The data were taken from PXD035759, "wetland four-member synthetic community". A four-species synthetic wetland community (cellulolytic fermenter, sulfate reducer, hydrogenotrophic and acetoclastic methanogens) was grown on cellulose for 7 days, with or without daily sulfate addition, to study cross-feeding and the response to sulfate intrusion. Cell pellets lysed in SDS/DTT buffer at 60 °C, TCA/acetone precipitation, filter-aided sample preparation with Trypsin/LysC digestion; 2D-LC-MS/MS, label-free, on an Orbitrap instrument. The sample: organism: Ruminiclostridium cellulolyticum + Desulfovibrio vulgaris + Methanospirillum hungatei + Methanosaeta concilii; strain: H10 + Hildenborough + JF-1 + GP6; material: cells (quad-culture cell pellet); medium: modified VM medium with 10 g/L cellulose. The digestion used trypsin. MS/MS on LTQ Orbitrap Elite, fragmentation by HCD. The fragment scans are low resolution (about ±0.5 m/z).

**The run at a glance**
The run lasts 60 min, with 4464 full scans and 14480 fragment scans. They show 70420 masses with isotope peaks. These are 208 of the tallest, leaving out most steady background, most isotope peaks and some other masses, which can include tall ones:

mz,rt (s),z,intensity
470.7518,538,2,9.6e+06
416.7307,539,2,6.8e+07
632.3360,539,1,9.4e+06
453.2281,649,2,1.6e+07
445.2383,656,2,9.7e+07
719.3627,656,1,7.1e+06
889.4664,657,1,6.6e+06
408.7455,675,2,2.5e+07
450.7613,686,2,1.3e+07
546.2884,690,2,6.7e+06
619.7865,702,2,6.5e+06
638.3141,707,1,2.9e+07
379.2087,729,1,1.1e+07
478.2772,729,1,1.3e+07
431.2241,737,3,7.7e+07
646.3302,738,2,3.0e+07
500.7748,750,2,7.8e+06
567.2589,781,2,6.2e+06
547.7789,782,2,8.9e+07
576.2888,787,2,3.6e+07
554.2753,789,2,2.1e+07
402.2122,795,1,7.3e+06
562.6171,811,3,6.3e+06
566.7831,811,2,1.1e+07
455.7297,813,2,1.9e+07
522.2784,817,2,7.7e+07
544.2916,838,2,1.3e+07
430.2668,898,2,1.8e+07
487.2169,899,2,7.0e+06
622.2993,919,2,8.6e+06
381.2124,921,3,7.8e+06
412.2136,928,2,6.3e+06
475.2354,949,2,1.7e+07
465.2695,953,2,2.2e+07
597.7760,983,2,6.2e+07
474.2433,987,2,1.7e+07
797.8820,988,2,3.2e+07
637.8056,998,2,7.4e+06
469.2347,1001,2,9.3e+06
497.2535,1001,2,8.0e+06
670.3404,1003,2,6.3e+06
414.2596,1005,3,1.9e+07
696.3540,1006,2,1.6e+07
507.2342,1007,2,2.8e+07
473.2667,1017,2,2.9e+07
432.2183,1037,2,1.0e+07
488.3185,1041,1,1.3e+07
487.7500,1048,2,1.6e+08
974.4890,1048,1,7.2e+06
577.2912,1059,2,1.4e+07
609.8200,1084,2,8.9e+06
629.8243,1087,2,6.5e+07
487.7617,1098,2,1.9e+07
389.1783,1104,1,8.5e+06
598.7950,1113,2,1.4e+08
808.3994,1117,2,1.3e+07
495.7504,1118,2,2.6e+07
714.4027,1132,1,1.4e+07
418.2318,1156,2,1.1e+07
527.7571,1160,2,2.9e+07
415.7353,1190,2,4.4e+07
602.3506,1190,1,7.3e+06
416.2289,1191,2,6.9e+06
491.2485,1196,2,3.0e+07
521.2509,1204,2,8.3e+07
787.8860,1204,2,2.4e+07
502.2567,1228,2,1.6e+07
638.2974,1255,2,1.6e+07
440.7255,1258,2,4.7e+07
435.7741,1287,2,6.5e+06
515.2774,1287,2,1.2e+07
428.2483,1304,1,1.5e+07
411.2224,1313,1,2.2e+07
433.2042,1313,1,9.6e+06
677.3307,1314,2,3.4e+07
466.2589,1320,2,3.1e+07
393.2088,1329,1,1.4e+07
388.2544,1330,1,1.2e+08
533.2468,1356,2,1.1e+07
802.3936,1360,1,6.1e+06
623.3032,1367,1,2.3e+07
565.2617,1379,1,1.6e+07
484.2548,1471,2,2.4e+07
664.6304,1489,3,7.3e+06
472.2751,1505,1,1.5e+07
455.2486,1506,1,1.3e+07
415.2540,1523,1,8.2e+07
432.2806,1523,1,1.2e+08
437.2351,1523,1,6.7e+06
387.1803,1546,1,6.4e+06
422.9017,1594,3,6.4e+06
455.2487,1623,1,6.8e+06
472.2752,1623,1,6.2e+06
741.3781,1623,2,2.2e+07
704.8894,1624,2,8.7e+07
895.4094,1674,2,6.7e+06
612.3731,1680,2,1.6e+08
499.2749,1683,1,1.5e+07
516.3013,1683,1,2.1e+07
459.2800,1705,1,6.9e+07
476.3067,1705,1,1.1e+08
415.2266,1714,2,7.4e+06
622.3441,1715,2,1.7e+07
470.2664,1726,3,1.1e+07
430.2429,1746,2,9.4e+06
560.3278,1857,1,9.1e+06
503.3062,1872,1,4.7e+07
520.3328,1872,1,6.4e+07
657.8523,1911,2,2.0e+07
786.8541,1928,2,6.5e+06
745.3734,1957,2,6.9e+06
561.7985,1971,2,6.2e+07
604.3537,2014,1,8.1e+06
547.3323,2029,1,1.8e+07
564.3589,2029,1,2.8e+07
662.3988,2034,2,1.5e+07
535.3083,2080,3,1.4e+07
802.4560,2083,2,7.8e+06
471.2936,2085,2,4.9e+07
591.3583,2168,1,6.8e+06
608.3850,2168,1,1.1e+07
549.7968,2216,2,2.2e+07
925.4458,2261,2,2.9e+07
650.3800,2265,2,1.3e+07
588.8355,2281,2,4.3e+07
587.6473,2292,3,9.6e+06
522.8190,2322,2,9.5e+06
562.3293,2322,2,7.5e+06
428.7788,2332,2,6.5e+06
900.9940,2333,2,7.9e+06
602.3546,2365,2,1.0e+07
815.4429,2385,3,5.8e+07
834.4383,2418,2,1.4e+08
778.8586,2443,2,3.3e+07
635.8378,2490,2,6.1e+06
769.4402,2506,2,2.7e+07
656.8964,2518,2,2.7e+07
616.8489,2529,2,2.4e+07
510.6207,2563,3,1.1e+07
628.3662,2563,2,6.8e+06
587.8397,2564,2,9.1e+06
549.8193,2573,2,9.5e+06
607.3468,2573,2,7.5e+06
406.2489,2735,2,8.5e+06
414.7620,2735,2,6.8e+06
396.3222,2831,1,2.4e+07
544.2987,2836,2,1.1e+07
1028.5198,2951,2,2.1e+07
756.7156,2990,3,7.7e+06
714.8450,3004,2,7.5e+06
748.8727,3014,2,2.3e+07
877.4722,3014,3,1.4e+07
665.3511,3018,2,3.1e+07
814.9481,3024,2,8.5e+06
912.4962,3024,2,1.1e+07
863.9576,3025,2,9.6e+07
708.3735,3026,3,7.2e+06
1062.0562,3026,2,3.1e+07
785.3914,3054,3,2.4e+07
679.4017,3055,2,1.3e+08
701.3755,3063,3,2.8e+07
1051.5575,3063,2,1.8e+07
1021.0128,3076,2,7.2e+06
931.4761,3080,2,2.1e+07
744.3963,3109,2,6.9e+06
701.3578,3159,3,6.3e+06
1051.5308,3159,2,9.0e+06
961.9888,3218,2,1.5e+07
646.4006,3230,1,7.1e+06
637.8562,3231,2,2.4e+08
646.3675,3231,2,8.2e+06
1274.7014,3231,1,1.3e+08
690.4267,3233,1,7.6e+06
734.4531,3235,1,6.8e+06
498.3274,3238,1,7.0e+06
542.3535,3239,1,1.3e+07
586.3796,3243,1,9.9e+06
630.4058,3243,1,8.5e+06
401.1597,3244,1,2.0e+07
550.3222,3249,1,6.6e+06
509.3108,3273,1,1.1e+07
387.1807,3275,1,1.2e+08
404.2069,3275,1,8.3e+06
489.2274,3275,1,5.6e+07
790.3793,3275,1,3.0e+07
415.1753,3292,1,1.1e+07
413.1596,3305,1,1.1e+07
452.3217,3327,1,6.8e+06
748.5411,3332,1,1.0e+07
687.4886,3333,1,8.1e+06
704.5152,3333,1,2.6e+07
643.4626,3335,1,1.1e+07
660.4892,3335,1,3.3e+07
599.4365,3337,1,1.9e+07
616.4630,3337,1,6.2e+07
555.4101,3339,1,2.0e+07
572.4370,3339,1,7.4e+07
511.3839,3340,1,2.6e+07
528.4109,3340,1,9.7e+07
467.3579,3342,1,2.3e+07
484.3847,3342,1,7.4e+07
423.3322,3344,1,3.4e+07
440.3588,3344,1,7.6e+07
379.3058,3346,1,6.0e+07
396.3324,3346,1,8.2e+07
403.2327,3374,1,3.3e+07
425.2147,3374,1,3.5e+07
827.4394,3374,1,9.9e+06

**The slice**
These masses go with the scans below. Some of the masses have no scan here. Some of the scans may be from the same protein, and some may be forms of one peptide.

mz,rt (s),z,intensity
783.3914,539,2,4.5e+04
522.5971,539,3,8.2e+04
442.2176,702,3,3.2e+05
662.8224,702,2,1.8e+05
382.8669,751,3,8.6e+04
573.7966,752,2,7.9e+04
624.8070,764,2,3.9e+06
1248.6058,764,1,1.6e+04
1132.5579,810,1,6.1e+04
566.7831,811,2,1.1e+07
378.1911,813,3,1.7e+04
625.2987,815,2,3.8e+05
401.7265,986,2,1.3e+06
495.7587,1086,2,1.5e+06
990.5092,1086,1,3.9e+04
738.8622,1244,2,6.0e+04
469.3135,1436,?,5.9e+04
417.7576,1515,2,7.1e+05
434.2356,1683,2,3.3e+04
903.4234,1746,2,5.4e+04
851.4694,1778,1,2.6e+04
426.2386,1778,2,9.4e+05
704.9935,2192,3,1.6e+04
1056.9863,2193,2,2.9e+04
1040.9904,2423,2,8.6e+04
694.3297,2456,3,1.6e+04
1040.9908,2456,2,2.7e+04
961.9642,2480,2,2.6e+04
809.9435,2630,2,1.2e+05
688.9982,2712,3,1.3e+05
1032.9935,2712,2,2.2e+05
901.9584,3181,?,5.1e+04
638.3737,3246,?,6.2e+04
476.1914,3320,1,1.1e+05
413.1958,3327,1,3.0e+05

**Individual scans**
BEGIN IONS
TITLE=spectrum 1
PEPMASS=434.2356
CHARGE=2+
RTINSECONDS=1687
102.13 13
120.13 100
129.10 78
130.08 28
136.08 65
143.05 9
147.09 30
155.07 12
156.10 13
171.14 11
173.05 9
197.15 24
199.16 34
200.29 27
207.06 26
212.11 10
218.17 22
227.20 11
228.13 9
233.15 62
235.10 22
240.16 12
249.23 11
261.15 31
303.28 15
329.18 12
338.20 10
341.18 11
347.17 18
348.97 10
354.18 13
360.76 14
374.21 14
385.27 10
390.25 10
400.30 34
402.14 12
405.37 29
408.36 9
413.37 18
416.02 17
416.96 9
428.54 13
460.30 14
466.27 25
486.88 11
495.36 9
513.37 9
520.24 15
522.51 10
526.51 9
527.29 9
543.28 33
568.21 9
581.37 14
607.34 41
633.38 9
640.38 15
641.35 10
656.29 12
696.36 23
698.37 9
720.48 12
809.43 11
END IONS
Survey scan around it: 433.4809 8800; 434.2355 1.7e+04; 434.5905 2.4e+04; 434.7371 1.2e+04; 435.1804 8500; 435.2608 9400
Annotated peaks:
129.10 → y1-H2O
147.09 → y1
218.17 → y2
233.15 → a2
261.15 → b2
329.18 → y3-H2O
347.17 → y3
360.76 → y6++
390.25 → b3-H2O
460.30 → y4
607.34 → y5
720.48 → y6
Match: FLM(ox)IEAK
Est. probability: 0.99

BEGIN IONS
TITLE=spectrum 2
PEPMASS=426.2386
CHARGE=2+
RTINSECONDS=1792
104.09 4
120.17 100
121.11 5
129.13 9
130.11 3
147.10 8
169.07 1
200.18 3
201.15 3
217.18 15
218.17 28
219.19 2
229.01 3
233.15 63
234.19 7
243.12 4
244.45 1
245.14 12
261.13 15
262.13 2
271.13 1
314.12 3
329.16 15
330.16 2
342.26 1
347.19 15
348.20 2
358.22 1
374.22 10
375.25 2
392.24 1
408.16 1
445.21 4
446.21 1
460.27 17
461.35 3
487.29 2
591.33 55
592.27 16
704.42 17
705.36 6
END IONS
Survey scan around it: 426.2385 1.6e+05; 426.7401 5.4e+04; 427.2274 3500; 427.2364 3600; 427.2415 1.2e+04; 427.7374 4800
Against scan 1, this peptide measures about 15.99 Da lighter. The peaks in common include that scan's b2, y1, y2, y3 and y4. Moved by the same mass: that scan's y5 to 591.33, y6 to 704.42.
Annotated peaks:
104.09 → immonium M
129.13 → y1-H2O
147.10 → y1
200.18 → y2-H2O
201.15 → y2-NH3
218.17 → y2
233.15 → a2
243.12 → b2-H2O
261.13 → b2
329.16 → y3-H2O
347.19 → y3
374.22 → b3-H2O
375.25 → b3-H2O 13C
392.24 → b3
460.27 → y4
461.35 → y4 13C
487.29 → b4-H2O
591.33 → y5
592.27 → y5 13C
704.42 → y6
705.36 → b6
Match: FLMIEAK
Est. probability: 0.99

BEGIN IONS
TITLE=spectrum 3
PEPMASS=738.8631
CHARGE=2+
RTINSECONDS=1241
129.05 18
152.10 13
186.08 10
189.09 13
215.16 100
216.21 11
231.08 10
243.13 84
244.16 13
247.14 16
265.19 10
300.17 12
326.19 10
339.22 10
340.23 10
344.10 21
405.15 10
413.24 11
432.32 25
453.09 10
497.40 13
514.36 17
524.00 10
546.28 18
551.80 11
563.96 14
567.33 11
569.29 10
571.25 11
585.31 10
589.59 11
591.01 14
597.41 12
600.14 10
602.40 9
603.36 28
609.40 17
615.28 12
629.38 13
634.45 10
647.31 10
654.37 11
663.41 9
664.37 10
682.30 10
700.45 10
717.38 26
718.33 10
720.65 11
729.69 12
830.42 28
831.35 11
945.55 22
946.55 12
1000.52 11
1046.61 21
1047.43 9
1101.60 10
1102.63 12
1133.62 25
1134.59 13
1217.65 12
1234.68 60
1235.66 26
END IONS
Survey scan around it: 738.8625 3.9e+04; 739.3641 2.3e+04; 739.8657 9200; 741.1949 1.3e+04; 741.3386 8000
Annotated peaks:
215.16 → a2
243.13 → b2
247.14 → y2
326.19 → b3-H2O
344.10 → b3
413.24 → b4-H2O
432.32 → y4
514.36 → b5-H2O
524.00 → y10++
546.28 → y5
567.33 → y11++
585.31 → y6-H2O
603.36 → y6
629.38 → b6-H2O
647.31 → b6
717.38 → y7
718.33 → y7 13C
830.42 → y8
831.35 → y8 13C
945.55 → y9
946.55 → y9 13C
1046.61 → y10
1047.43 → y10 13C
1102.63 → b11
1133.62 → y11
1134.59 → y11 13C
1217.65 → y12-NH3
1234.68 → y12
1235.66 → y12 13C
Match: IETSTDLNGNGKID
Est. probability: 0.99

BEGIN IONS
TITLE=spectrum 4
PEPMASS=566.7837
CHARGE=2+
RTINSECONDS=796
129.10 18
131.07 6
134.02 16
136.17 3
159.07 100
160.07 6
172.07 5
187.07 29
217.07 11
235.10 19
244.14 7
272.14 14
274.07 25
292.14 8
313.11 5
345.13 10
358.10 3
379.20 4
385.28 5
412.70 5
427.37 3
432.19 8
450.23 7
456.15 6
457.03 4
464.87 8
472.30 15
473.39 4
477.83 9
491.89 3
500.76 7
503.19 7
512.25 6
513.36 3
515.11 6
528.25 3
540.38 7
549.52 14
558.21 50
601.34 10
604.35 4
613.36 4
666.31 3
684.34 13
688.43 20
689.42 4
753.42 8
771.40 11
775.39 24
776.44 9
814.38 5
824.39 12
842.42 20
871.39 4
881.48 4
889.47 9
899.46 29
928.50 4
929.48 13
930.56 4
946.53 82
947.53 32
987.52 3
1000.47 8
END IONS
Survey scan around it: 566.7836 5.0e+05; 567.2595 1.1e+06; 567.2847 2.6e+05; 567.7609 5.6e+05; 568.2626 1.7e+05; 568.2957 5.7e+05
Annotated peaks:
159.07 → a2
187.07 → b2
244.14 → b3
272.14 → y2
358.10 → b4
385.28 → y3
464.87 → y9-H2O++
472.30 → y4
473.39 → y4 13C
558.21 → precursor-H2O++
601.34 → y5
688.43 → y6
689.42 → y6 13C
775.39 → y7
776.44 → y7 13C
871.39 → y8-H2O
889.47 → y8
928.50 → y9-H2O
929.48 → y9-NH3
946.53 → y9
947.53 → y9 13C
Match: SVGNSSESLPR
Est. probability: 0.99

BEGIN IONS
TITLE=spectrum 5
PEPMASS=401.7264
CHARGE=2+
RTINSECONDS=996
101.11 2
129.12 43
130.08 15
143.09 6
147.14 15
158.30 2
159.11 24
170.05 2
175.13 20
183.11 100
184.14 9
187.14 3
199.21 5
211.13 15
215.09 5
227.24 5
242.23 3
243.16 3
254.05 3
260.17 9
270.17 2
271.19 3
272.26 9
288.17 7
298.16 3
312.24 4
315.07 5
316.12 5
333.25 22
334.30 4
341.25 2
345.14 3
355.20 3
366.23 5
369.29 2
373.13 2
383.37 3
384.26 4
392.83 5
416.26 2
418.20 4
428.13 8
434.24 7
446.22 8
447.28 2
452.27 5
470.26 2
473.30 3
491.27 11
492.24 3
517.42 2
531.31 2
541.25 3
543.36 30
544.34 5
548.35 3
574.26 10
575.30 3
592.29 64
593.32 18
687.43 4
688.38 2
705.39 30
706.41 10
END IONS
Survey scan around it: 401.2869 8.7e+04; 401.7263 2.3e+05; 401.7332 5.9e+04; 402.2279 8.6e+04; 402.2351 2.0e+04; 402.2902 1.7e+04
Annotated peaks:
129.12 → y1-H2O
147.14 → y1
159.11 → immonium W
183.11 → a2
211.13 → b2
312.24 → b3
316.12 → y2-NH3
333.25 → y2
341.25 → a4
369.29 → b4
416.26 → y3-H2O
434.24 → y3
452.27 → b5-H2O
470.26 → b5
473.30 → y4-H2O
491.27 → y4
492.24 → y4 13C
574.26 → y5-H2O
592.29 → y5
593.32 → y5 13C
687.43 → y6-H2O
705.39 → y6
706.41 → y6 13C
Match: PITGTWK
Est. probability: 0.99

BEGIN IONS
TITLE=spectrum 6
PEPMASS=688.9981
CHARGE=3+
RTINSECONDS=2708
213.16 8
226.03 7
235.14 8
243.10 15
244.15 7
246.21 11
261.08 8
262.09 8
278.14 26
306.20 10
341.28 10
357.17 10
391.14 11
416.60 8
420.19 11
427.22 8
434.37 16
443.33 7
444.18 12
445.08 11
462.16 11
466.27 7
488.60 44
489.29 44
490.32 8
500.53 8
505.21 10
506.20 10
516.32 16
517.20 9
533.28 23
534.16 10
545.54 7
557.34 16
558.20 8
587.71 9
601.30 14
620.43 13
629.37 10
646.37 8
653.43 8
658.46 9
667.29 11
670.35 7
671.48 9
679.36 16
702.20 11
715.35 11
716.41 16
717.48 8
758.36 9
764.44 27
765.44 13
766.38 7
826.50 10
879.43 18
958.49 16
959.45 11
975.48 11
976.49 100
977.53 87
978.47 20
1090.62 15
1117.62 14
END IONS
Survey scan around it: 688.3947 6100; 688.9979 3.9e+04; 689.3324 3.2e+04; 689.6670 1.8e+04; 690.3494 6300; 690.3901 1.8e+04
Annotated peaks:
246.21 → y2
278.14 → a3
306.20 → b3
420.19 → b4
434.37 → y4
488.60 → b9++ or y9++
516.32 → b5-NH3
533.28 → b5
534.16 → b5 13C
545.54 → b10++
620.43 → y5
629.37 → b6-NH3
646.37 → b6
716.41 → b7-NH3
717.48 → b7-NH3 13C
764.44 → y7
765.44 → y7 13C
879.43 → y8
958.49 → y9-H2O or b9-NH3
975.48 → b9
976.49 → y9
1090.62 → y10
Match: AAYNLLSNQNPDGSWGMVK
Est. probability: 0.99

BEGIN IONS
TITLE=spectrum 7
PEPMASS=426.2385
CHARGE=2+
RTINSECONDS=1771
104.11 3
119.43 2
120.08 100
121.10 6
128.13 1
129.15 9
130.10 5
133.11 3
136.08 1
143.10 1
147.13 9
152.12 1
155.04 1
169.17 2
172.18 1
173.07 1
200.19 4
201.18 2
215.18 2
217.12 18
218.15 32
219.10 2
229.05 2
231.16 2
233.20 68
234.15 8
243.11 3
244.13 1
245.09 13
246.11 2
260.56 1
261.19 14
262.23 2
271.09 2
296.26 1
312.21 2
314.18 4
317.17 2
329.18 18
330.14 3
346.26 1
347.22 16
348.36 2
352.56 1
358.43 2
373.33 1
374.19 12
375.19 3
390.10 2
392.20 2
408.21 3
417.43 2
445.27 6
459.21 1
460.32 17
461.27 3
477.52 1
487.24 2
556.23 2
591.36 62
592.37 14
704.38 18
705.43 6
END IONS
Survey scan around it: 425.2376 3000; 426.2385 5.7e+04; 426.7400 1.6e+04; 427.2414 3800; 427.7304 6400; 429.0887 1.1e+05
Same precursor as scan 2 and at about the same time. Recurring here: scan 2's b2, b6, y1, y2, y3, y4, y5 and y6.
Annotated peaks:
104.11 → immonium M
129.15 → y1-H2O
147.13 → y1
200.19 → y2-H2O
218.15 → y2
233.20 → a2
243.11 → b2-H2O
261.19 → b2
329.18 → y3-H2O
347.22 → y3
374.19 → b3-H2O
417.43 → precursor-H2O++
460.32 → y4
461.27 → y4 13C
591.36 → y5
592.37 → y5 13C
704.38 → y6
705.43 → b6
Match: FLMIEAK
Est. probability: 0.99

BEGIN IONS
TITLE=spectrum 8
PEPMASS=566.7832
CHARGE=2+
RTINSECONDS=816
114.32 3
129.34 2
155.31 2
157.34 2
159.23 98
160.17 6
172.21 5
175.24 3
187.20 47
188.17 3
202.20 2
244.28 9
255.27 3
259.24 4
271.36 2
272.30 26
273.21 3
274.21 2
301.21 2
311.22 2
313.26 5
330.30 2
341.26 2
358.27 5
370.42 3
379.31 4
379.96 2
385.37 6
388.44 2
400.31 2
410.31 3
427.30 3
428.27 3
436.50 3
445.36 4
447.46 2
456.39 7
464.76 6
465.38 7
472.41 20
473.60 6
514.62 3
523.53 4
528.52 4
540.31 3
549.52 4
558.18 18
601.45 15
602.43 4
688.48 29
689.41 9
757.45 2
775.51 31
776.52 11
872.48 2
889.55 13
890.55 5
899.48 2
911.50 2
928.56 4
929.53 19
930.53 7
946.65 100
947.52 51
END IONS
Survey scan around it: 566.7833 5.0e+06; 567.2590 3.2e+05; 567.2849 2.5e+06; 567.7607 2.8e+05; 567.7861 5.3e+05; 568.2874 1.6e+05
The same precursor as scan 4 and at about the same time. The peaks in common include that scan's y2, y3, y4, y5, y6, y7, y8 and y9.
Annotated peaks:
159.23 → a2
175.24 → y1
187.20 → b2
244.28 → b3
255.27 → y2-NH3
272.30 → y2
341.26 → b4-NH3
358.27 → b4
385.37 → y3
427.30 → b5-H2O
428.27 → b5-NH3
472.41 → y4
473.60 → y4 13C
523.53 → y10++
558.18 → precursor-H2O++
601.45 → y5
602.43 → y5 13C
688.48 → y6
689.41 → y6 13C
757.45 → y7-H2O
775.51 → y7
776.52 → y7 13C
872.48 → y8-NH3
889.55 → y8
890.55 → y8 13C
928.56 → y9-H2O
929.53 → y9-NH3
946.65 → y9
947.52 → y9 13C
Match: SVGNSSESLPR
Est. probability: 0.99

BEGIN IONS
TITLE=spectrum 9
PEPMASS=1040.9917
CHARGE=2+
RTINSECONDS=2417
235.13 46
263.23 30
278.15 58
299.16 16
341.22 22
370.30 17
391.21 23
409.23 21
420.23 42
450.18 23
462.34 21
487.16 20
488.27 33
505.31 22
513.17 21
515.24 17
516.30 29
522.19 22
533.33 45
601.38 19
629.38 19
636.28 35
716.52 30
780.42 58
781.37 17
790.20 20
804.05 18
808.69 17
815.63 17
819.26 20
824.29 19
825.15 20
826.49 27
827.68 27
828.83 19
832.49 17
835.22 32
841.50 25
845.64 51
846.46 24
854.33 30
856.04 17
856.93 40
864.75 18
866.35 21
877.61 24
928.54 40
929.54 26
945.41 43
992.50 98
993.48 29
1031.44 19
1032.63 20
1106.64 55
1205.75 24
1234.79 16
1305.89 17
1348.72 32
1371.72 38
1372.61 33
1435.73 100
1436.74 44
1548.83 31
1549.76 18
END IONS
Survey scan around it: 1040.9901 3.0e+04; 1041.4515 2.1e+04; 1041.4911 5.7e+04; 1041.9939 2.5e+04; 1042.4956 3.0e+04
Against scan 6, the neutral mass is about 16.00 Da heavier. The peaks in common include that scan's b4 and b5. Moved by the same mass: scan 6's y4 to 450.18, y5 to 636.28, y7 to 780.42, y9 to 992.50, y10 to 1106.64.
Annotated peaks:
278.15 → a3
420.23 → b4
450.18 → y4
505.31 → a5
515.24 → b5-H2O
516.30 → b5-NH3
533.33 → b5
629.38 → b6-NH3
636.28 → y5
716.52 → b7-NH3
780.42 → y7
781.37 → y7 13C
992.50 → y9
993.48 → y9 13C
1106.64 → y10
1234.79 → y11
1348.72 → y12
1435.73 → y13
1436.74 → y13 13C
1548.83 → y14
1549.76 → y14 13C
Match: AAYNLLSNQNPDGSWGM(ox)VK
Est. probability: 0.99

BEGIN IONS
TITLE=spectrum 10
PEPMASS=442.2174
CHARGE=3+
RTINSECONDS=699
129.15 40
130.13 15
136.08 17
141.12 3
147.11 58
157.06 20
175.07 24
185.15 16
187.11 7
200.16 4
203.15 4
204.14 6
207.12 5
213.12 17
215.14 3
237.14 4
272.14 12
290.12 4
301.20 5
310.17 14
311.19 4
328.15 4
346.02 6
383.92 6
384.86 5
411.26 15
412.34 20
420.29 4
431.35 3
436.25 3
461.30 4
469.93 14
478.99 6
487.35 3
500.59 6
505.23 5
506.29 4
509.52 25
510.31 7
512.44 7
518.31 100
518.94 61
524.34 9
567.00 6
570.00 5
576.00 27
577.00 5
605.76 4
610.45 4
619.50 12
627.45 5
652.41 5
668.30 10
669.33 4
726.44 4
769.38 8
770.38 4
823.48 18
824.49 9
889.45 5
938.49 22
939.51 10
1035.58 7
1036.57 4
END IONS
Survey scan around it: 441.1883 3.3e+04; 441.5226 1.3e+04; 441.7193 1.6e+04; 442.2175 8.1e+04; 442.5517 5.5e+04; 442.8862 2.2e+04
Annotated peaks:
129.15 → y1-H2O
136.08 → immonium Y
147.11 → y1
157.06 → b2-H2O
175.07 → b2
272.14 → b3-H2O
290.12 → b3
310.17 → y2
328.15 → b7-H2O++
383.92 → y6++
411.26 → y3
412.34 → y7++
469.93 → y8++
518.31 → y9++
524.34 → y4
576.00 → y10++
619.50 → y11++
652.41 → y5
823.48 → y7
824.49 → y7 13C
938.49 → y8
939.51 → y8 13C
1035.58 → y9
1036.57 → y9 13C
Match: SSDPDGNKLTYK
Est. probability: 0.99

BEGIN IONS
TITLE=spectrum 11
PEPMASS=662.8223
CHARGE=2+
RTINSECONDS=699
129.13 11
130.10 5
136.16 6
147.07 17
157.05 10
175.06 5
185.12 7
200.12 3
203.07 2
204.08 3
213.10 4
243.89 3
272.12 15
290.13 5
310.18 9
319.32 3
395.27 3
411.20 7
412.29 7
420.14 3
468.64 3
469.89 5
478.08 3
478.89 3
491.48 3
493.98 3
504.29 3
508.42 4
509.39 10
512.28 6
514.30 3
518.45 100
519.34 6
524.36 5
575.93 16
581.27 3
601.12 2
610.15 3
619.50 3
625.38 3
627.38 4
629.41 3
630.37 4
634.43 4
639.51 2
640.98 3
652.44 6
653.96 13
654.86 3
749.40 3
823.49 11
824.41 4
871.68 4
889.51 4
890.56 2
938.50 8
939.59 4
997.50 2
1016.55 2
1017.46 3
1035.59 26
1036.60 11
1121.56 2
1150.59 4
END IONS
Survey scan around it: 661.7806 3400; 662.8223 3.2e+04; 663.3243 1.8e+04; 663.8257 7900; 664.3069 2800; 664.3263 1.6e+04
The same neutral mass as scan 10, at another charge and at about the same time. Shared peaks include that scan's y4, y5, y7, y8, y8++, y9, y9++ and y10++.
Annotated peaks:
129.13 → y1-H2O
136.16 → immonium Y
147.07 → a2 or y1
157.05 → b2-H2O
175.06 → b2
272.12 → b3-H2O
290.13 → b3
310.18 → y2
411.20 → y3
469.89 → y8++
509.39 → y9-H2O++
518.45 → y9++
524.36 → y4
575.93 → y10++
634.43 → y5-H2O
652.44 → y5
653.96 → precursor-H2O++
749.40 → y6-NH3
823.49 → y7
824.41 → y7 13C
938.50 → y8
939.59 → y8 13C
997.50 → b10-H2O
1017.46 → y9-H2O
1035.59 → y9
1036.60 → y9 13C
Match: SSDPDGNKLTYK
Est. probability: 0.99

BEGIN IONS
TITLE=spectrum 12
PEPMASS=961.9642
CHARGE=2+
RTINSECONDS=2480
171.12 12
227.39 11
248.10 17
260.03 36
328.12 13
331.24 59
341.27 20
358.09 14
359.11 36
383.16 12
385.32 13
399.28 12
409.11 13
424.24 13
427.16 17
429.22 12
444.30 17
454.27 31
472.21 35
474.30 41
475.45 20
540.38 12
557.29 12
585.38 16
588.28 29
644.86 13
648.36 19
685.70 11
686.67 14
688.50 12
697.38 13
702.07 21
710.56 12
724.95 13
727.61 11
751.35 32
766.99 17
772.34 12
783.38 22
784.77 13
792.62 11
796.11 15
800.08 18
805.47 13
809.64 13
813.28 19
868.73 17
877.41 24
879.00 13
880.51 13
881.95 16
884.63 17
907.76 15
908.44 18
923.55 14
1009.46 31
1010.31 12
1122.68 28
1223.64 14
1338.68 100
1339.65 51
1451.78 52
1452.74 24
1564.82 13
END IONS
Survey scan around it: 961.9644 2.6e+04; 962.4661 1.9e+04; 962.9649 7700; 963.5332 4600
Annotated peaks:
248.10 → y2
260.03 → b3
331.24 → a4
341.27 → b4-H2O
359.11 → b4
444.30 → a5
454.27 → b5-H2O
472.21 → b5
474.30 → y4
557.29 → a6
585.38 → b6
588.28 → y5
751.35 → y6
783.38 → b8-H2O
880.51 → y7
1009.46 → y8
1010.31 → y8 13C
1223.64 → y10
1338.68 → y11
1339.65 → y11 13C
1451.78 → y12
1452.74 → y12 13C
1564.82 → y13
Match: SDGVLLDTIEEYNPETK
Est. probability: 0.99

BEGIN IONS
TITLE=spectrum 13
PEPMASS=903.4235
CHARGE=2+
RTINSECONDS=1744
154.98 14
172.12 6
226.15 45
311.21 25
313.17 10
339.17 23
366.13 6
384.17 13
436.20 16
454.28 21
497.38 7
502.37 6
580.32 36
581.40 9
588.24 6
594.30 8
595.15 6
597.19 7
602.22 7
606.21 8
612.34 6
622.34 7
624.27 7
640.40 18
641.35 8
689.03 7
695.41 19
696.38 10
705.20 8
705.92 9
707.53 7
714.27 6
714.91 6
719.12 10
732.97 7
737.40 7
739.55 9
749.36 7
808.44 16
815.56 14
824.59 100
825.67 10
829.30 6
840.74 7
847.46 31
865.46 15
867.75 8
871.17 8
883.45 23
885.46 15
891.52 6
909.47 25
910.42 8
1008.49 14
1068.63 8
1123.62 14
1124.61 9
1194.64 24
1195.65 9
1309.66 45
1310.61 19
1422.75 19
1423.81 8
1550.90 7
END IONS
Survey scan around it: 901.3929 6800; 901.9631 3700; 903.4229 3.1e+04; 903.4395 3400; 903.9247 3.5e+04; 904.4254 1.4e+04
Annotated peaks:
313.17 → b4
366.13 → b5-H2O
384.17 → b5
436.20 → y4
497.38 → b6
580.32 → y6
581.40 → y6 13C
594.30 → b7-H2O
612.34 → b7
695.41 → y7
696.38 → y7 13C
808.44 → y8
815.56 → y17-H2O++
824.59 → y17++
891.52 → y9-H2O
909.47 → y9
910.42 → y9 13C
1008.49 → y10
1123.62 → y11
1124.61 → y11 13C
1194.64 → y12
1195.65 → y12 13C
1309.66 → y13
1310.61 → y13 13C
1422.75 → y14
1423.81 → y14 13C
1550.90 → y16
Match: ASPGAIDADVTLDGSKSSD
Est. probability: 0.99

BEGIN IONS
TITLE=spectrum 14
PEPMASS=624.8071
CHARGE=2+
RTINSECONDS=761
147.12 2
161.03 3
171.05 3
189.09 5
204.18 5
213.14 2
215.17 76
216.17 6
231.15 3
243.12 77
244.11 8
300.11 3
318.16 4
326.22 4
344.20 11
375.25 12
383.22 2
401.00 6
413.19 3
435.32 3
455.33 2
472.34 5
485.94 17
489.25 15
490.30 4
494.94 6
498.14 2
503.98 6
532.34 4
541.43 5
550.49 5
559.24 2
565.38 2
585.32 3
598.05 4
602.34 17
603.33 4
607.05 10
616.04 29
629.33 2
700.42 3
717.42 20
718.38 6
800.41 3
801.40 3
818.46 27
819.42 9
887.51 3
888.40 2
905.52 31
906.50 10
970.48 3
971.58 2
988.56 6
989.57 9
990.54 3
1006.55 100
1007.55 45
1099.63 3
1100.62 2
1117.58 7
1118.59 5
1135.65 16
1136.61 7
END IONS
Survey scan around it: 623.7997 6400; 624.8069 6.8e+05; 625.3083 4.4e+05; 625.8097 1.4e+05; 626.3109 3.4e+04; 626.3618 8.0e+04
Relative to scan 3, this peptide measures about 228.11 Da lighter. The peaks in common include that scan's b2 and b3. Shifted by that mass: scan 3's y4 to 204.18 (y2 here), y5 to 318.16 (y3 here), y6 to 375.25 (y4 here), y7 to 489.25 (y5 here), y8 to 602.34 (y6 here).
Annotated peaks:
147.12 → y1
204.18 → y2
215.17 → a2
243.12 → b2
318.16 → y3
326.22 → b3-H2O
344.20 → b3
375.25 → y4
413.19 → b4-H2O
472.34 → y5-NH3
489.25 → y5
490.30 → y5 13C
503.98 → y10++
532.34 → b5
585.32 → y6-NH3
602.34 → y6
603.33 → y6 13C
616.04 → precursor-H2O++
629.33 → b6-H2O
700.42 → y7-NH3
717.42 → y7
718.38 → y7 13C
800.41 → y8-H2O
818.46 → y8
819.42 → y8 13C
887.51 → y9-H2O
905.52 → y9
906.50 → y9 13C
988.56 → y10-H2O
989.57 → y10-NH3
990.54 → y10-NH3 13C
1006.55 → y10
1007.55 → y10 13C
1117.58 → y11-H2O
1135.65 → y11
1136.61 → y11 13C
Match: IETSTDLNGNGK
Est. probability: 0.99

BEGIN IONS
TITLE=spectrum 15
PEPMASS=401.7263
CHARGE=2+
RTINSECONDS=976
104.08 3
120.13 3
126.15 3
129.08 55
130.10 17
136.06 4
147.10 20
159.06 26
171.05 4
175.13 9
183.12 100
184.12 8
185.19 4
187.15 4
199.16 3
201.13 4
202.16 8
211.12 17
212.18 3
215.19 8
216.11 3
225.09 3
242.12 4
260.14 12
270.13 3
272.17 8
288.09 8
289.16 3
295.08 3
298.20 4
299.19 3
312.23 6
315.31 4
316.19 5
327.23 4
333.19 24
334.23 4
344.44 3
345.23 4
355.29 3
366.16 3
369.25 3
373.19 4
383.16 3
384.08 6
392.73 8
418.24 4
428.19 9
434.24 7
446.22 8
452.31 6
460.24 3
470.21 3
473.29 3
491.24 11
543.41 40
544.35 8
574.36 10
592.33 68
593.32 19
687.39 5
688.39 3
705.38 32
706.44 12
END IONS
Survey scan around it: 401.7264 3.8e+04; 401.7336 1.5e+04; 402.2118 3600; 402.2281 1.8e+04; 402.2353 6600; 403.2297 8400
Same precursor as scan 5 and at about the same time. Recurring here: scan 5's b4, b5, y1, y2, y3, y4, y5 and y6.
Annotated peaks:
129.08 → y1-H2O
147.10 → y1
159.06 → immonium W
183.12 → a2
211.12 → b2
312.23 → b3
316.19 → y2-NH3
333.19 → y2
369.25 → b4
434.24 → y3
452.31 → b5-H2O
470.21 → b5
473.29 → y4-H2O
491.24 → y4
574.36 → y5-H2O
592.33 → y5
593.32 → y5 13C
687.39 → y6-H2O
705.38 → y6
706.44 → y6 13C
Match: PITGTWK
Est. probability: 0.99

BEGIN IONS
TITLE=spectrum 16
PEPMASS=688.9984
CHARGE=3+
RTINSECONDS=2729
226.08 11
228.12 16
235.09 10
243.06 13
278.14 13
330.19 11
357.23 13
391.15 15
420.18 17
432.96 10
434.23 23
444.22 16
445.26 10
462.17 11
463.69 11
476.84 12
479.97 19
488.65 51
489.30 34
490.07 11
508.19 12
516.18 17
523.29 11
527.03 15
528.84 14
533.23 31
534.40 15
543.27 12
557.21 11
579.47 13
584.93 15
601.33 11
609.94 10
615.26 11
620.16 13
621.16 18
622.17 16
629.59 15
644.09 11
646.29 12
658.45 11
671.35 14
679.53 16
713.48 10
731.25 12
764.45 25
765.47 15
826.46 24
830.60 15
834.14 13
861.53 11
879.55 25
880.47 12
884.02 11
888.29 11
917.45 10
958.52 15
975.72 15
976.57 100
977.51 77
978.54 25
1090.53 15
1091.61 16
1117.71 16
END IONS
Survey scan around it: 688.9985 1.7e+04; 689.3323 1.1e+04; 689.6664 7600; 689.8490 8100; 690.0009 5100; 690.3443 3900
Same precursor as scan 6 and at about the same time. Recurring here: scan 6's b5, b6, b9, y4, y7, y8, y9 and y10.
Annotated peaks:
278.14 → a3
420.18 → b4
434.23 → y4
488.65 → b9++ or y9++
533.23 → b5
534.40 → b5 13C
609.94 → y11++
646.29 → b6
764.45 → y7
765.47 → y7 13C
879.55 → y8
975.72 → b9
976.57 → y9
977.51 → y9 13C
1090.53 → y10
Match: AAYNLLSNQNPDGSWGMVK
Est. probability: 0.99

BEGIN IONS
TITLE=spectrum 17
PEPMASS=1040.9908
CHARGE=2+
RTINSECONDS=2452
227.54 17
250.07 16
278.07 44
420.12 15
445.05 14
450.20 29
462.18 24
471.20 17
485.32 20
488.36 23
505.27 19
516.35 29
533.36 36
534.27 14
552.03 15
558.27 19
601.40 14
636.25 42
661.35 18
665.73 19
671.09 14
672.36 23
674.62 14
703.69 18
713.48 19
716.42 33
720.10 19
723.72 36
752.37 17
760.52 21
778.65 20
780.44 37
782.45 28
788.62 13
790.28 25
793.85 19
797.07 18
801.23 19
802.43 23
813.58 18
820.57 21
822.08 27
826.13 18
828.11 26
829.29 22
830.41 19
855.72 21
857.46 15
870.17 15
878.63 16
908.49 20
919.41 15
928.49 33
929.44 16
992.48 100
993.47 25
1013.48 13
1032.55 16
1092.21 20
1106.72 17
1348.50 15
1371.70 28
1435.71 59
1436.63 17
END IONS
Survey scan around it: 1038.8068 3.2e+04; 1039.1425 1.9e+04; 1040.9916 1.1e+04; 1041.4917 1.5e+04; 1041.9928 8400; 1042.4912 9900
The same precursor as scan 9. Shared peaks include that scan's b4, b5, y4, y5, y7, y9 and y13.
Annotated peaks:
278.07 → a3
420.12 → b4
450.20 → y4
505.27 → a5
516.35 → b5-NH3
533.36 → b5
534.27 → b5 13C
636.25 → y5
716.42 → b7-NH3
780.44 → y7
992.48 → y9
993.47 → y9 13C
1435.71 → y13
1436.63 → y13 13C
Match: AAYNLLSNQNPDGSWGM(ox)VK
Est. probability: 0.99

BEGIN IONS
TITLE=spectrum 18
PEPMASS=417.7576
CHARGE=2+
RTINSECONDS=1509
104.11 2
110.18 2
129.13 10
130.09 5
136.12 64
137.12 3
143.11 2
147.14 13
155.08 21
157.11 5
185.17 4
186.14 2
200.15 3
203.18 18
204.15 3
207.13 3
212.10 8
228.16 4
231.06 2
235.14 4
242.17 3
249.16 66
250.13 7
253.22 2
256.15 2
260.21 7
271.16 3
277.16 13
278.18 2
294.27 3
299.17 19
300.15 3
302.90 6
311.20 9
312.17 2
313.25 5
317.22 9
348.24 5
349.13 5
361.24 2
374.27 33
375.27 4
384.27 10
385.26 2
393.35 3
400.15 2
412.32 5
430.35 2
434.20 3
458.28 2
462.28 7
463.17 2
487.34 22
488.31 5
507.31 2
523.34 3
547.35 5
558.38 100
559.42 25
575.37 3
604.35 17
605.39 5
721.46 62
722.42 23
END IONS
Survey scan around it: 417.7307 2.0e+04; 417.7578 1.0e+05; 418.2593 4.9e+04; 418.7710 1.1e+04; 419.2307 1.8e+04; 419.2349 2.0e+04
Annotated peaks:
129.13 → y1-H2O
136.12 → immonium Y
147.14 → y1
242.17 → y2-H2O
249.16 → a2
260.21 → y2
277.16 → b2
299.17 → y3-H2O
317.22 → y3
348.24 → b3
374.27 → y4
375.27 → y4 13C
487.34 → y5
488.31 → y5 13C
547.35 → a6
558.38 → y6
559.42 → y6 13C
575.37 → b6
721.46 → y7
722.42 → y7 13C
Match: IYAIGGIK
Est. probability: 0.99

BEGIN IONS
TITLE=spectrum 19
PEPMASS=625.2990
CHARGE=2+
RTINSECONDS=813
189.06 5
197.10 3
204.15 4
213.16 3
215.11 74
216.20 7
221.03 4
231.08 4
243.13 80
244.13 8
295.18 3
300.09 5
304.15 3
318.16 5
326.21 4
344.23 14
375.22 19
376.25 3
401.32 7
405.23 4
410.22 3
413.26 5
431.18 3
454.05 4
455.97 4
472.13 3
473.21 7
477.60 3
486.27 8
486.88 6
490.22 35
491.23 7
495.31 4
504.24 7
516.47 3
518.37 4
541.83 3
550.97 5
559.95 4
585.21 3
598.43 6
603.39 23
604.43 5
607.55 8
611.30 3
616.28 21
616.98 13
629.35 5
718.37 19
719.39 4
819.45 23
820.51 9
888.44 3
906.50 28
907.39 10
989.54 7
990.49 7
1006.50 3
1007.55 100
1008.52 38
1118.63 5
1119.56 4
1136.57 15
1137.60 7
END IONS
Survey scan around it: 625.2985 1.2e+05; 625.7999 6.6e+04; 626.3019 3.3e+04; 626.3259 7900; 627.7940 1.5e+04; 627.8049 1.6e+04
Relative to scan 14, the neutral mass is about 0.98 Da heavier. Recurring here: that scan's b2, b3, y2, y3 and y4.
Annotated peaks:
204.15 → y2
215.11 → a2
243.13 → b2
318.16 → y3
326.21 → b3-H2O
344.23 → b3
375.22 → y4
376.25 → y4 13C
410.22 → y8++
413.26 → b4-H2O
431.18 → b4
473.21 → y5-NH3
490.22 → y5
491.23 → y5 13C
603.39 → y6
604.43 → y6 13C
616.28 → precursor-H2O++
629.35 → b6-H2O
718.37 → y7
719.39 → y7 13C
819.45 → y8
820.51 → y8 13C
888.44 → y9-H2O
906.50 → y9
907.39 → y9 13C
989.54 → y10-H2O
990.49 → y10-NH3
1007.55 → y10
1008.52 → y10 13C
1118.63 → y11-H2O
1136.57 → y11
1137.60 → y11 13C
Match: IETSTDLN(deam)GNGK
Est. probability: 0.90
Alternatives: IETSTDLNGN(deam)GK [0.05]

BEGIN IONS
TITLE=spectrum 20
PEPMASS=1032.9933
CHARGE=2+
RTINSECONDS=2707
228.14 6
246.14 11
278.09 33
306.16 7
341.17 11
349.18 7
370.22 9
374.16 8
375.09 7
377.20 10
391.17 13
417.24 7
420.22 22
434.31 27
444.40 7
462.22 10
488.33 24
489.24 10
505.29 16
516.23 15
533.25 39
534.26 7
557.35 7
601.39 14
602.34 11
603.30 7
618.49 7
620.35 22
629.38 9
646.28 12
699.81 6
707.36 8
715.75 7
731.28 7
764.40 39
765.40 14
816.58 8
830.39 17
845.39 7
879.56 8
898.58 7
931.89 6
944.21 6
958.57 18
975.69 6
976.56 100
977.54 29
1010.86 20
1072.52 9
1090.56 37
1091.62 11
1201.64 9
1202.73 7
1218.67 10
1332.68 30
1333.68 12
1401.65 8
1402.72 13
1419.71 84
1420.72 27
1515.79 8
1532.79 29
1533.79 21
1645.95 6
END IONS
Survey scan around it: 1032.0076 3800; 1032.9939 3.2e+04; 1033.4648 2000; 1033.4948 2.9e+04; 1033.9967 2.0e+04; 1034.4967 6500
The same neutral mass as scan 6, in a different charge state and at about the same time. The peaks in common include scan 6's b9, y2, y4, y5, y7, y8, y9 and y10.
Annotated peaks:
228.14 → y2-H2O
246.14 → y2
278.09 → a3
306.16 → b3
377.20 → y3
417.24 → y4-NH3
420.22 → b4
434.31 → y4
505.29 → a5
516.23 → b5-NH3
533.25 → b5
534.26 → b5 13C
618.49 → a6
620.35 → y5
629.38 → b6-NH3
646.28 → b6
707.36 → y6
764.40 → y7
765.40 → y7 13C
830.39 → b8-NH3
879.56 → y8
958.57 → b9-NH3
975.69 → b9
976.56 → y9
977.54 → y9 13C
1072.52 → b10-NH3 or y10-H2O
1090.56 → y10
1091.62 → y10 13C
1201.64 → y11-NH3
1202.73 → y11-NH3 13C
1218.67 → y11
1332.68 → y12
1333.68 → y12 13C
1401.65 → y13-H2O
1402.72 → y13-NH3
1419.71 → y13
1420.72 → y13 13C
1515.79 → y14-NH3
1532.79 → y14
1533.79 → y14 13C
1645.95 → y15
Match: AAYNLLSNQNPDGSWGMVK
Est. probability: 0.99

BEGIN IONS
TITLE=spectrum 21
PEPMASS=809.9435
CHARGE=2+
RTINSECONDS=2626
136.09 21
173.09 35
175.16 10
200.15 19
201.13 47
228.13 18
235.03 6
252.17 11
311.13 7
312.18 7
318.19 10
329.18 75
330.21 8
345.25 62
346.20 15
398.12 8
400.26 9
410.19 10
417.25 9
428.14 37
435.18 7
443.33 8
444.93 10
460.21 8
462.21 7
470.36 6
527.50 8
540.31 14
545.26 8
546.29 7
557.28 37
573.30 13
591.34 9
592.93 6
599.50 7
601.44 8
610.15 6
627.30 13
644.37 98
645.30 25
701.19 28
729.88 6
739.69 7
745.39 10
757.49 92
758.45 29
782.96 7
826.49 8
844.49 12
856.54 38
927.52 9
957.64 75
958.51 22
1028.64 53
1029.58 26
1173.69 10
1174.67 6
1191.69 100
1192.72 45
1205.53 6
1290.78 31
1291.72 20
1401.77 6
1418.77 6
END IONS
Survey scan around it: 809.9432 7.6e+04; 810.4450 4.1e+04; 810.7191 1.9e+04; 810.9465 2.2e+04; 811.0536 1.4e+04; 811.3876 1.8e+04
Annotated peaks:
136.09 → immonium Y
173.09 → a2
175.16 → y1
201.13 → b2
311.13 → b3-H2O
329.18 → b3
345.25 → y3
400.26 → a4
410.19 → b4-H2O
428.14 → b4
443.33 → y4-NH3
460.21 → y4
470.36 → y9-H2O++
540.31 → y5-NH3
557.28 → y5
573.30 → b5-H2O
591.34 → b5
627.30 → y6-NH3
644.37 → y6
745.39 → b7-H2O
757.49 → y7
758.45 → y7 13C
844.49 → b8-H2O
856.54 → y8
957.64 → y9
958.51 → y9 13C
1028.64 → y10
1029.58 → y10 13C
1173.69 → y11-H2O
1191.69 → y11
1192.72 → y11 13C
1290.78 → y12
1291.72 → y12 13C
1401.77 → y13-NH3
1418.77 → y13
Match: SIQVYATVISPDGLR
Est. probability: 0.99

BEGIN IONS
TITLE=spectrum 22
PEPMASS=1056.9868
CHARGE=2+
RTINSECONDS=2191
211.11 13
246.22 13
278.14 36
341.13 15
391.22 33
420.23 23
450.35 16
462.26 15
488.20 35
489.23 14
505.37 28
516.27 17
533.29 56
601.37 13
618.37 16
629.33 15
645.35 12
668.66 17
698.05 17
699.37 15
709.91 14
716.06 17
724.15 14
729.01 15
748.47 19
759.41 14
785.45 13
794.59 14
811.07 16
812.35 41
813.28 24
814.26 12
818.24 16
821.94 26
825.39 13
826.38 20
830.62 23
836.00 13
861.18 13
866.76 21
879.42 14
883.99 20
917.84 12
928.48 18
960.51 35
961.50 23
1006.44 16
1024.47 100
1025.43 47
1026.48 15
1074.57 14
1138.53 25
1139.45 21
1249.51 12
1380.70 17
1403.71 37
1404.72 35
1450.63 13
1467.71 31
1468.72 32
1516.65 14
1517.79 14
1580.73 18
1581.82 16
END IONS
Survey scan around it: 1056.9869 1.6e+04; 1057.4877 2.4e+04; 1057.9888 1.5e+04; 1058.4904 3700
Against scan 9, this peptide measures about 31.99 Da heavier. Shared peaks include scan 9's b4, b5 and y4. Shifted by that mass: that scan's y7 to 812.35, y9 to 1024.47, y10 to 1138.53, y12 to 1380.70, y13 to 1467.71.
Annotated peaks:
246.22 → y2
278.14 → a3
420.23 → b4
450.35 → y4
505.37 → a5
516.27 → b5-NH3
533.29 → b5
618.37 → a6
629.33 → b6-NH3
812.35 → y7
813.28 → y7 13C
1006.44 → y9-H2O
1024.47 → y9
1025.43 → y9 13C
1138.53 → y10
1139.45 → y10 13C
1249.51 → y11-NH3
1380.70 → y12
1450.63 → y13-NH3
1467.71 → y13
1468.72 → y13 13C
1580.73 → y14
1581.82 → y14 13C
Match: AAYNLLSNQNPDGSW(diox)GM(ox)VK
Est. probability: 0.90

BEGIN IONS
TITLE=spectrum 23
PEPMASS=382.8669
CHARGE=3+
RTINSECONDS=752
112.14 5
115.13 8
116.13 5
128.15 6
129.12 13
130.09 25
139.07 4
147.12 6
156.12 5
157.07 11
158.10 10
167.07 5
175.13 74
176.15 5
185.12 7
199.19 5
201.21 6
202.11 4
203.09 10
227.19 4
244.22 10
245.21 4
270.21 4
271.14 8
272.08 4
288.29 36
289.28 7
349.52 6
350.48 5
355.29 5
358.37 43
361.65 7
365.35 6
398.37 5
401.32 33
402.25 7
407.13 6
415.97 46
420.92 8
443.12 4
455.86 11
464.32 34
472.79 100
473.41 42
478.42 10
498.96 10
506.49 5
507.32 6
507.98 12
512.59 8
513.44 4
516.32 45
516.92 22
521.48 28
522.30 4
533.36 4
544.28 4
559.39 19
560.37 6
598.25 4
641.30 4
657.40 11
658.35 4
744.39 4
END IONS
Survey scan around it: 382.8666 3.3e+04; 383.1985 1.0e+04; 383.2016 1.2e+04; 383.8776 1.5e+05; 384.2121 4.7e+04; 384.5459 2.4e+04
Annotated peaks:
157.07 → y1-H2O
175.13 → y1
185.12 → b2-H2O
203.09 → b2
270.21 → y2-H2O
288.29 → y2
358.37 → y6++
401.32 → y3
402.25 → y3 13C
415.97 → y7++
472.79 → y8++
516.32 → y9++
559.39 → y5
560.37 → y5 13C
Match: DSNDRSALIR
Est. probability: 0.99

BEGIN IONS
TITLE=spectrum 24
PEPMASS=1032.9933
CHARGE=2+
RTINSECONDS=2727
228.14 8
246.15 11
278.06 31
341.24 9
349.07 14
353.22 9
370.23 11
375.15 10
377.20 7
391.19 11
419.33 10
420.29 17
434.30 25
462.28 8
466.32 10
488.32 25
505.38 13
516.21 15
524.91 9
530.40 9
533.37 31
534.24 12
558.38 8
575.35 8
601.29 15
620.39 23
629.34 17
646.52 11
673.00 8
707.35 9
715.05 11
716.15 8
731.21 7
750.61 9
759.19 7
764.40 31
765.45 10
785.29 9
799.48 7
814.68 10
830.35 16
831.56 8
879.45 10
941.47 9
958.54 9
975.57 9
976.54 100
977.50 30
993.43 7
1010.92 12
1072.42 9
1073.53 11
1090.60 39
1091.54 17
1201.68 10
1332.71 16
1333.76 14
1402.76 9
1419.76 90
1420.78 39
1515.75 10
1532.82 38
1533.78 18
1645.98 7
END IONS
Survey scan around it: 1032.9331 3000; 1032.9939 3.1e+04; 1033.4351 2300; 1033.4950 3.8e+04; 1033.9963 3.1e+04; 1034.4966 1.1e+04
The same precursor as scan 20 and at about the same time. Recurring here: scan 20's y7, y8, y9, y10, y12, y13, y14 and y15.
Annotated peaks:
228.14 → y2-H2O
246.15 → y2
278.06 → a3
377.20 → y3
420.29 → b4
434.30 → y4
505.38 → a5
516.21 → b5-NH3
533.37 → b5
534.24 → b5 13C
620.39 → y5
629.34 → b6-NH3
646.52 → b6
707.35 → y6
764.40 → y7
765.45 → y7 13C
814.68 → y15-H2O++
830.35 → b8-NH3
879.45 → y8
958.54 → b9-NH3 or y9-H2O
975.57 → b9
976.54 → y9
977.50 → y9 13C
1073.53 → y10-NH3
1090.60 → y10
1091.54 → y10 13C
1201.68 → y11-NH3
1332.71 → y12
1333.76 → y12 13C
1402.76 → y13-NH3
1419.76 → y13
1420.78 → y13 13C
1515.75 → y14-NH3
1532.82 → y14
1533.78 → y14 13C
1645.98 → y15
Match: AAYNLLSNQNPDGSWGMVK
Est. probability: 0.99

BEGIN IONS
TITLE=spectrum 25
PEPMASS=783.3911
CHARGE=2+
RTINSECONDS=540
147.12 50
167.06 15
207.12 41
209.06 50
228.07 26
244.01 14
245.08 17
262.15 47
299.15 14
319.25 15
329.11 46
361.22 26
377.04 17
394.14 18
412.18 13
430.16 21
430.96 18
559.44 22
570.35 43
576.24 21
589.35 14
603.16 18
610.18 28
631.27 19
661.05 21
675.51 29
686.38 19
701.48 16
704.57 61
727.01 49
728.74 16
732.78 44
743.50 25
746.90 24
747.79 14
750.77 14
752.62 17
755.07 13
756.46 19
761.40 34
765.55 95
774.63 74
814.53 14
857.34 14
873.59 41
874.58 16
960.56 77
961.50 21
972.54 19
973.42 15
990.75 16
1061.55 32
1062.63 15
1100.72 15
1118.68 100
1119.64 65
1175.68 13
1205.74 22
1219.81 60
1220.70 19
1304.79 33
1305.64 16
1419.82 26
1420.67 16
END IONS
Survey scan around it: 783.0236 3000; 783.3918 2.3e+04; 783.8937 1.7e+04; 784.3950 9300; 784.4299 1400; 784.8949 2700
Annotated peaks:
147.12 → y1
228.07 → b3-H2O
262.15 → y2
319.25 → a4
329.11 → b4-H2O
361.22 → y3
430.16 → b5-H2O
661.05 → y13++
675.51 → b8-H2O
704.57 → y14++
732.78 → y15++
774.63 → precursor-H2O++
873.59 → y8
874.58 → y8 13C
960.56 → y9
961.50 → y9 13C
1061.55 → y10
1062.63 → y10 13C
1100.72 → y11-H2O
1118.68 → y11
1119.64 → y11 13C
1205.74 → b13
1219.81 → y12
1220.70 → y12 13C
1304.79 → b14
1305.64 → b14 13C
1419.82 → b15
1420.67 → b15 13C
Match: TGSTTGTSPSRTAVDK
Est. probability: 0.99

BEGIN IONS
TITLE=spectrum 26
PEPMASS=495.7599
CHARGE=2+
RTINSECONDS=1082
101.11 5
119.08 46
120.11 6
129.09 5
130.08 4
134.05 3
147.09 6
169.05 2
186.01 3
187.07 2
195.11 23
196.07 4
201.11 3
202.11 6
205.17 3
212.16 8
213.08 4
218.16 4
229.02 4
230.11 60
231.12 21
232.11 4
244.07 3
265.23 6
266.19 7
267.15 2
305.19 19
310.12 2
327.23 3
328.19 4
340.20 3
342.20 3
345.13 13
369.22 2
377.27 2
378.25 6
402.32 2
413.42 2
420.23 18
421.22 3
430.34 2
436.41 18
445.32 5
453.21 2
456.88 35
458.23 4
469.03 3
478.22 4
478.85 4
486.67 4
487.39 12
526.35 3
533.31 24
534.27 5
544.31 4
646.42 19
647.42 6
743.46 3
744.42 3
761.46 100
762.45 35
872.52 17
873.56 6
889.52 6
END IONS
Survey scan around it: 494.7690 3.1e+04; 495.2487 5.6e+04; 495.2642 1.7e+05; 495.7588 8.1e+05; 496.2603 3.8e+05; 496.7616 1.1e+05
Annotated peaks:
129.09 → y1-H2O
147.09 → y1
201.11 → y2-NH3
202.11 → a2
212.16 → b2-H2O
218.16 → y2
230.11 → b2
305.19 → y3
327.23 → b3-H2O
328.19 → b3-NH3
345.13 → b3
420.23 → y4
421.22 → y4 13C
436.41 → y8-H2O++
458.23 → b4
533.31 → y5
534.27 → y5 13C
646.42 → y6
647.42 → y6 13C
743.46 → y7-H2O
761.46 → y7
762.45 → y7 13C
872.52 → y8-NH3
873.56 → y8-NH3 13C
889.52 → y8
Match: TQDLLDSAK
Est. probability: 0.99

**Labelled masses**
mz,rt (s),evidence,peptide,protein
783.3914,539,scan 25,TGSTTGTSPSRTAVDK,Kelch repeat-containing protein (B8HZV6)
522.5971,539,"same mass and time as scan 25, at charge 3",TGSTTGTSPSRTAVDK,Kelch repeat-containing protein (B8HZV6)
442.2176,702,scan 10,SSDPDGNKLTYK,Kelch repeat-containing protein (B8HZV6)
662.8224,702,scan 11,SSDPDGNKLTYK,Kelch repeat-containing protein (B8HZV6)
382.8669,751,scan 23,DSNDRSALIR,Kelch repeat-containing protein (B8HZV6)
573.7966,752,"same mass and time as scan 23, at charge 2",DSNDRSALIR,Kelch repeat-containing protein (B8HZV6)
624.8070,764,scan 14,IETSTDLNGNGK,Kelch repeat-containing protein (B8HZV6)
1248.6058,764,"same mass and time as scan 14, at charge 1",IETSTDLNGNGK,Kelch repeat-containing protein (B8HZV6)
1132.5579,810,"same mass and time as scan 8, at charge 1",SVGNSSESLPR,Kelch repeat-containing protein (B8HZV6)
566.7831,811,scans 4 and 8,SVGNSSESLPR,Kelch repeat-containing protein (B8HZV6)
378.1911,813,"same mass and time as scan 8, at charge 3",SVGNSSESLPR,Kelch repeat-containing protein (B8HZV6)
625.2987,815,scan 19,IETSTDLN(deam)GNGK (site uncertain),Kelch repeat-containing protein (B8HZV6)
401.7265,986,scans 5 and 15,PITGTWK,Kelch repeat-containing protein (B8HZV6)
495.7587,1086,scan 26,TQDLLDSAK,Kelch repeat-containing protein (B8HZV6)
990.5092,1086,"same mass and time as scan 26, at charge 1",TQDLLDSAK,Kelch repeat-containing protein (B8HZV6)
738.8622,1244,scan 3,IETSTDLNGNGKID,Kelch repeat-containing protein (B8HZV6)
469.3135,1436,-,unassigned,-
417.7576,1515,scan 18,IYAIGGIK,Kelch repeat-containing protein (B8HZV6)
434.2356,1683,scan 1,FLM(ox)IEAK,Kelch repeat-containing protein (B8HZV6)
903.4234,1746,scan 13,ASPGAIDADVTLDGSKSSD,Kelch repeat-containing protein (B8HZV6)
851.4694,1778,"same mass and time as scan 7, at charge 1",FLMIEAK,Kelch repeat-containing protein (B8HZV6)
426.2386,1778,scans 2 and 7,FLMIEAK,Kelch repeat-containing protein (B8HZV6)
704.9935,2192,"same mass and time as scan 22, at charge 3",AAYNLLSNQNPDGSW(diox)GM(ox)VK,Kelch repeat-containing protein (B8HZV6)
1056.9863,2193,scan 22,AAYNLLSNQNPDGSW(diox)GM(ox)VK,Kelch repeat-containing protein (B8HZV6)
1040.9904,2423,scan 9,AAYNLLSNQNPDGSWGM(ox)VK,Kelch repeat-containing protein (B8HZV6)
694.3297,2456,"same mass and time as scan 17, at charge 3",AAYNLLSNQNPDGSWGM(ox)VK,Kelch repeat-containing protein (B8HZV6)
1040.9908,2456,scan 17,AAYNLLSNQNPDGSWGM(ox)VK,Kelch repeat-containing protein (B8HZV6)
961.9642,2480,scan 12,SDGVLLDTIEEYNPETK,Kelch repeat-containing protein (B8HZV6)
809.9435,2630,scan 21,SIQVYATVISPDGLR,Kelch repeat-containing protein (B8HZV6)
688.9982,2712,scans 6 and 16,AAYNLLSNQNPDGSWGMVK,Kelch repeat-containing protein (B8HZV6)
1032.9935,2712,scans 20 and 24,AAYNLLSNQNPDGSWGMVK,Kelch repeat-containing protein (B8HZV6)
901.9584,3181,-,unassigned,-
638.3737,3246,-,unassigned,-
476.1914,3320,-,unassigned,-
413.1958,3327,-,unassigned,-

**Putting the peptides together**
- Scans 1, 2, 3, 4, 5, 6, 7, 8, 9, 10, 11, 12, 13, 14, 15, 16, 17, 18, 19, 20, 21, 22, 23, 24, 25 and 26: 14 peptides of Kelch repeat-containing protein (Ccel_1097, B8HZV6). These scans cover residues 159-177, 320-334, 559-574, 605-618, 636-646, 748-757, 942-948, 983-1010, 1176-1184, 1297-1321 and 1510-1516 of its 1557 residues.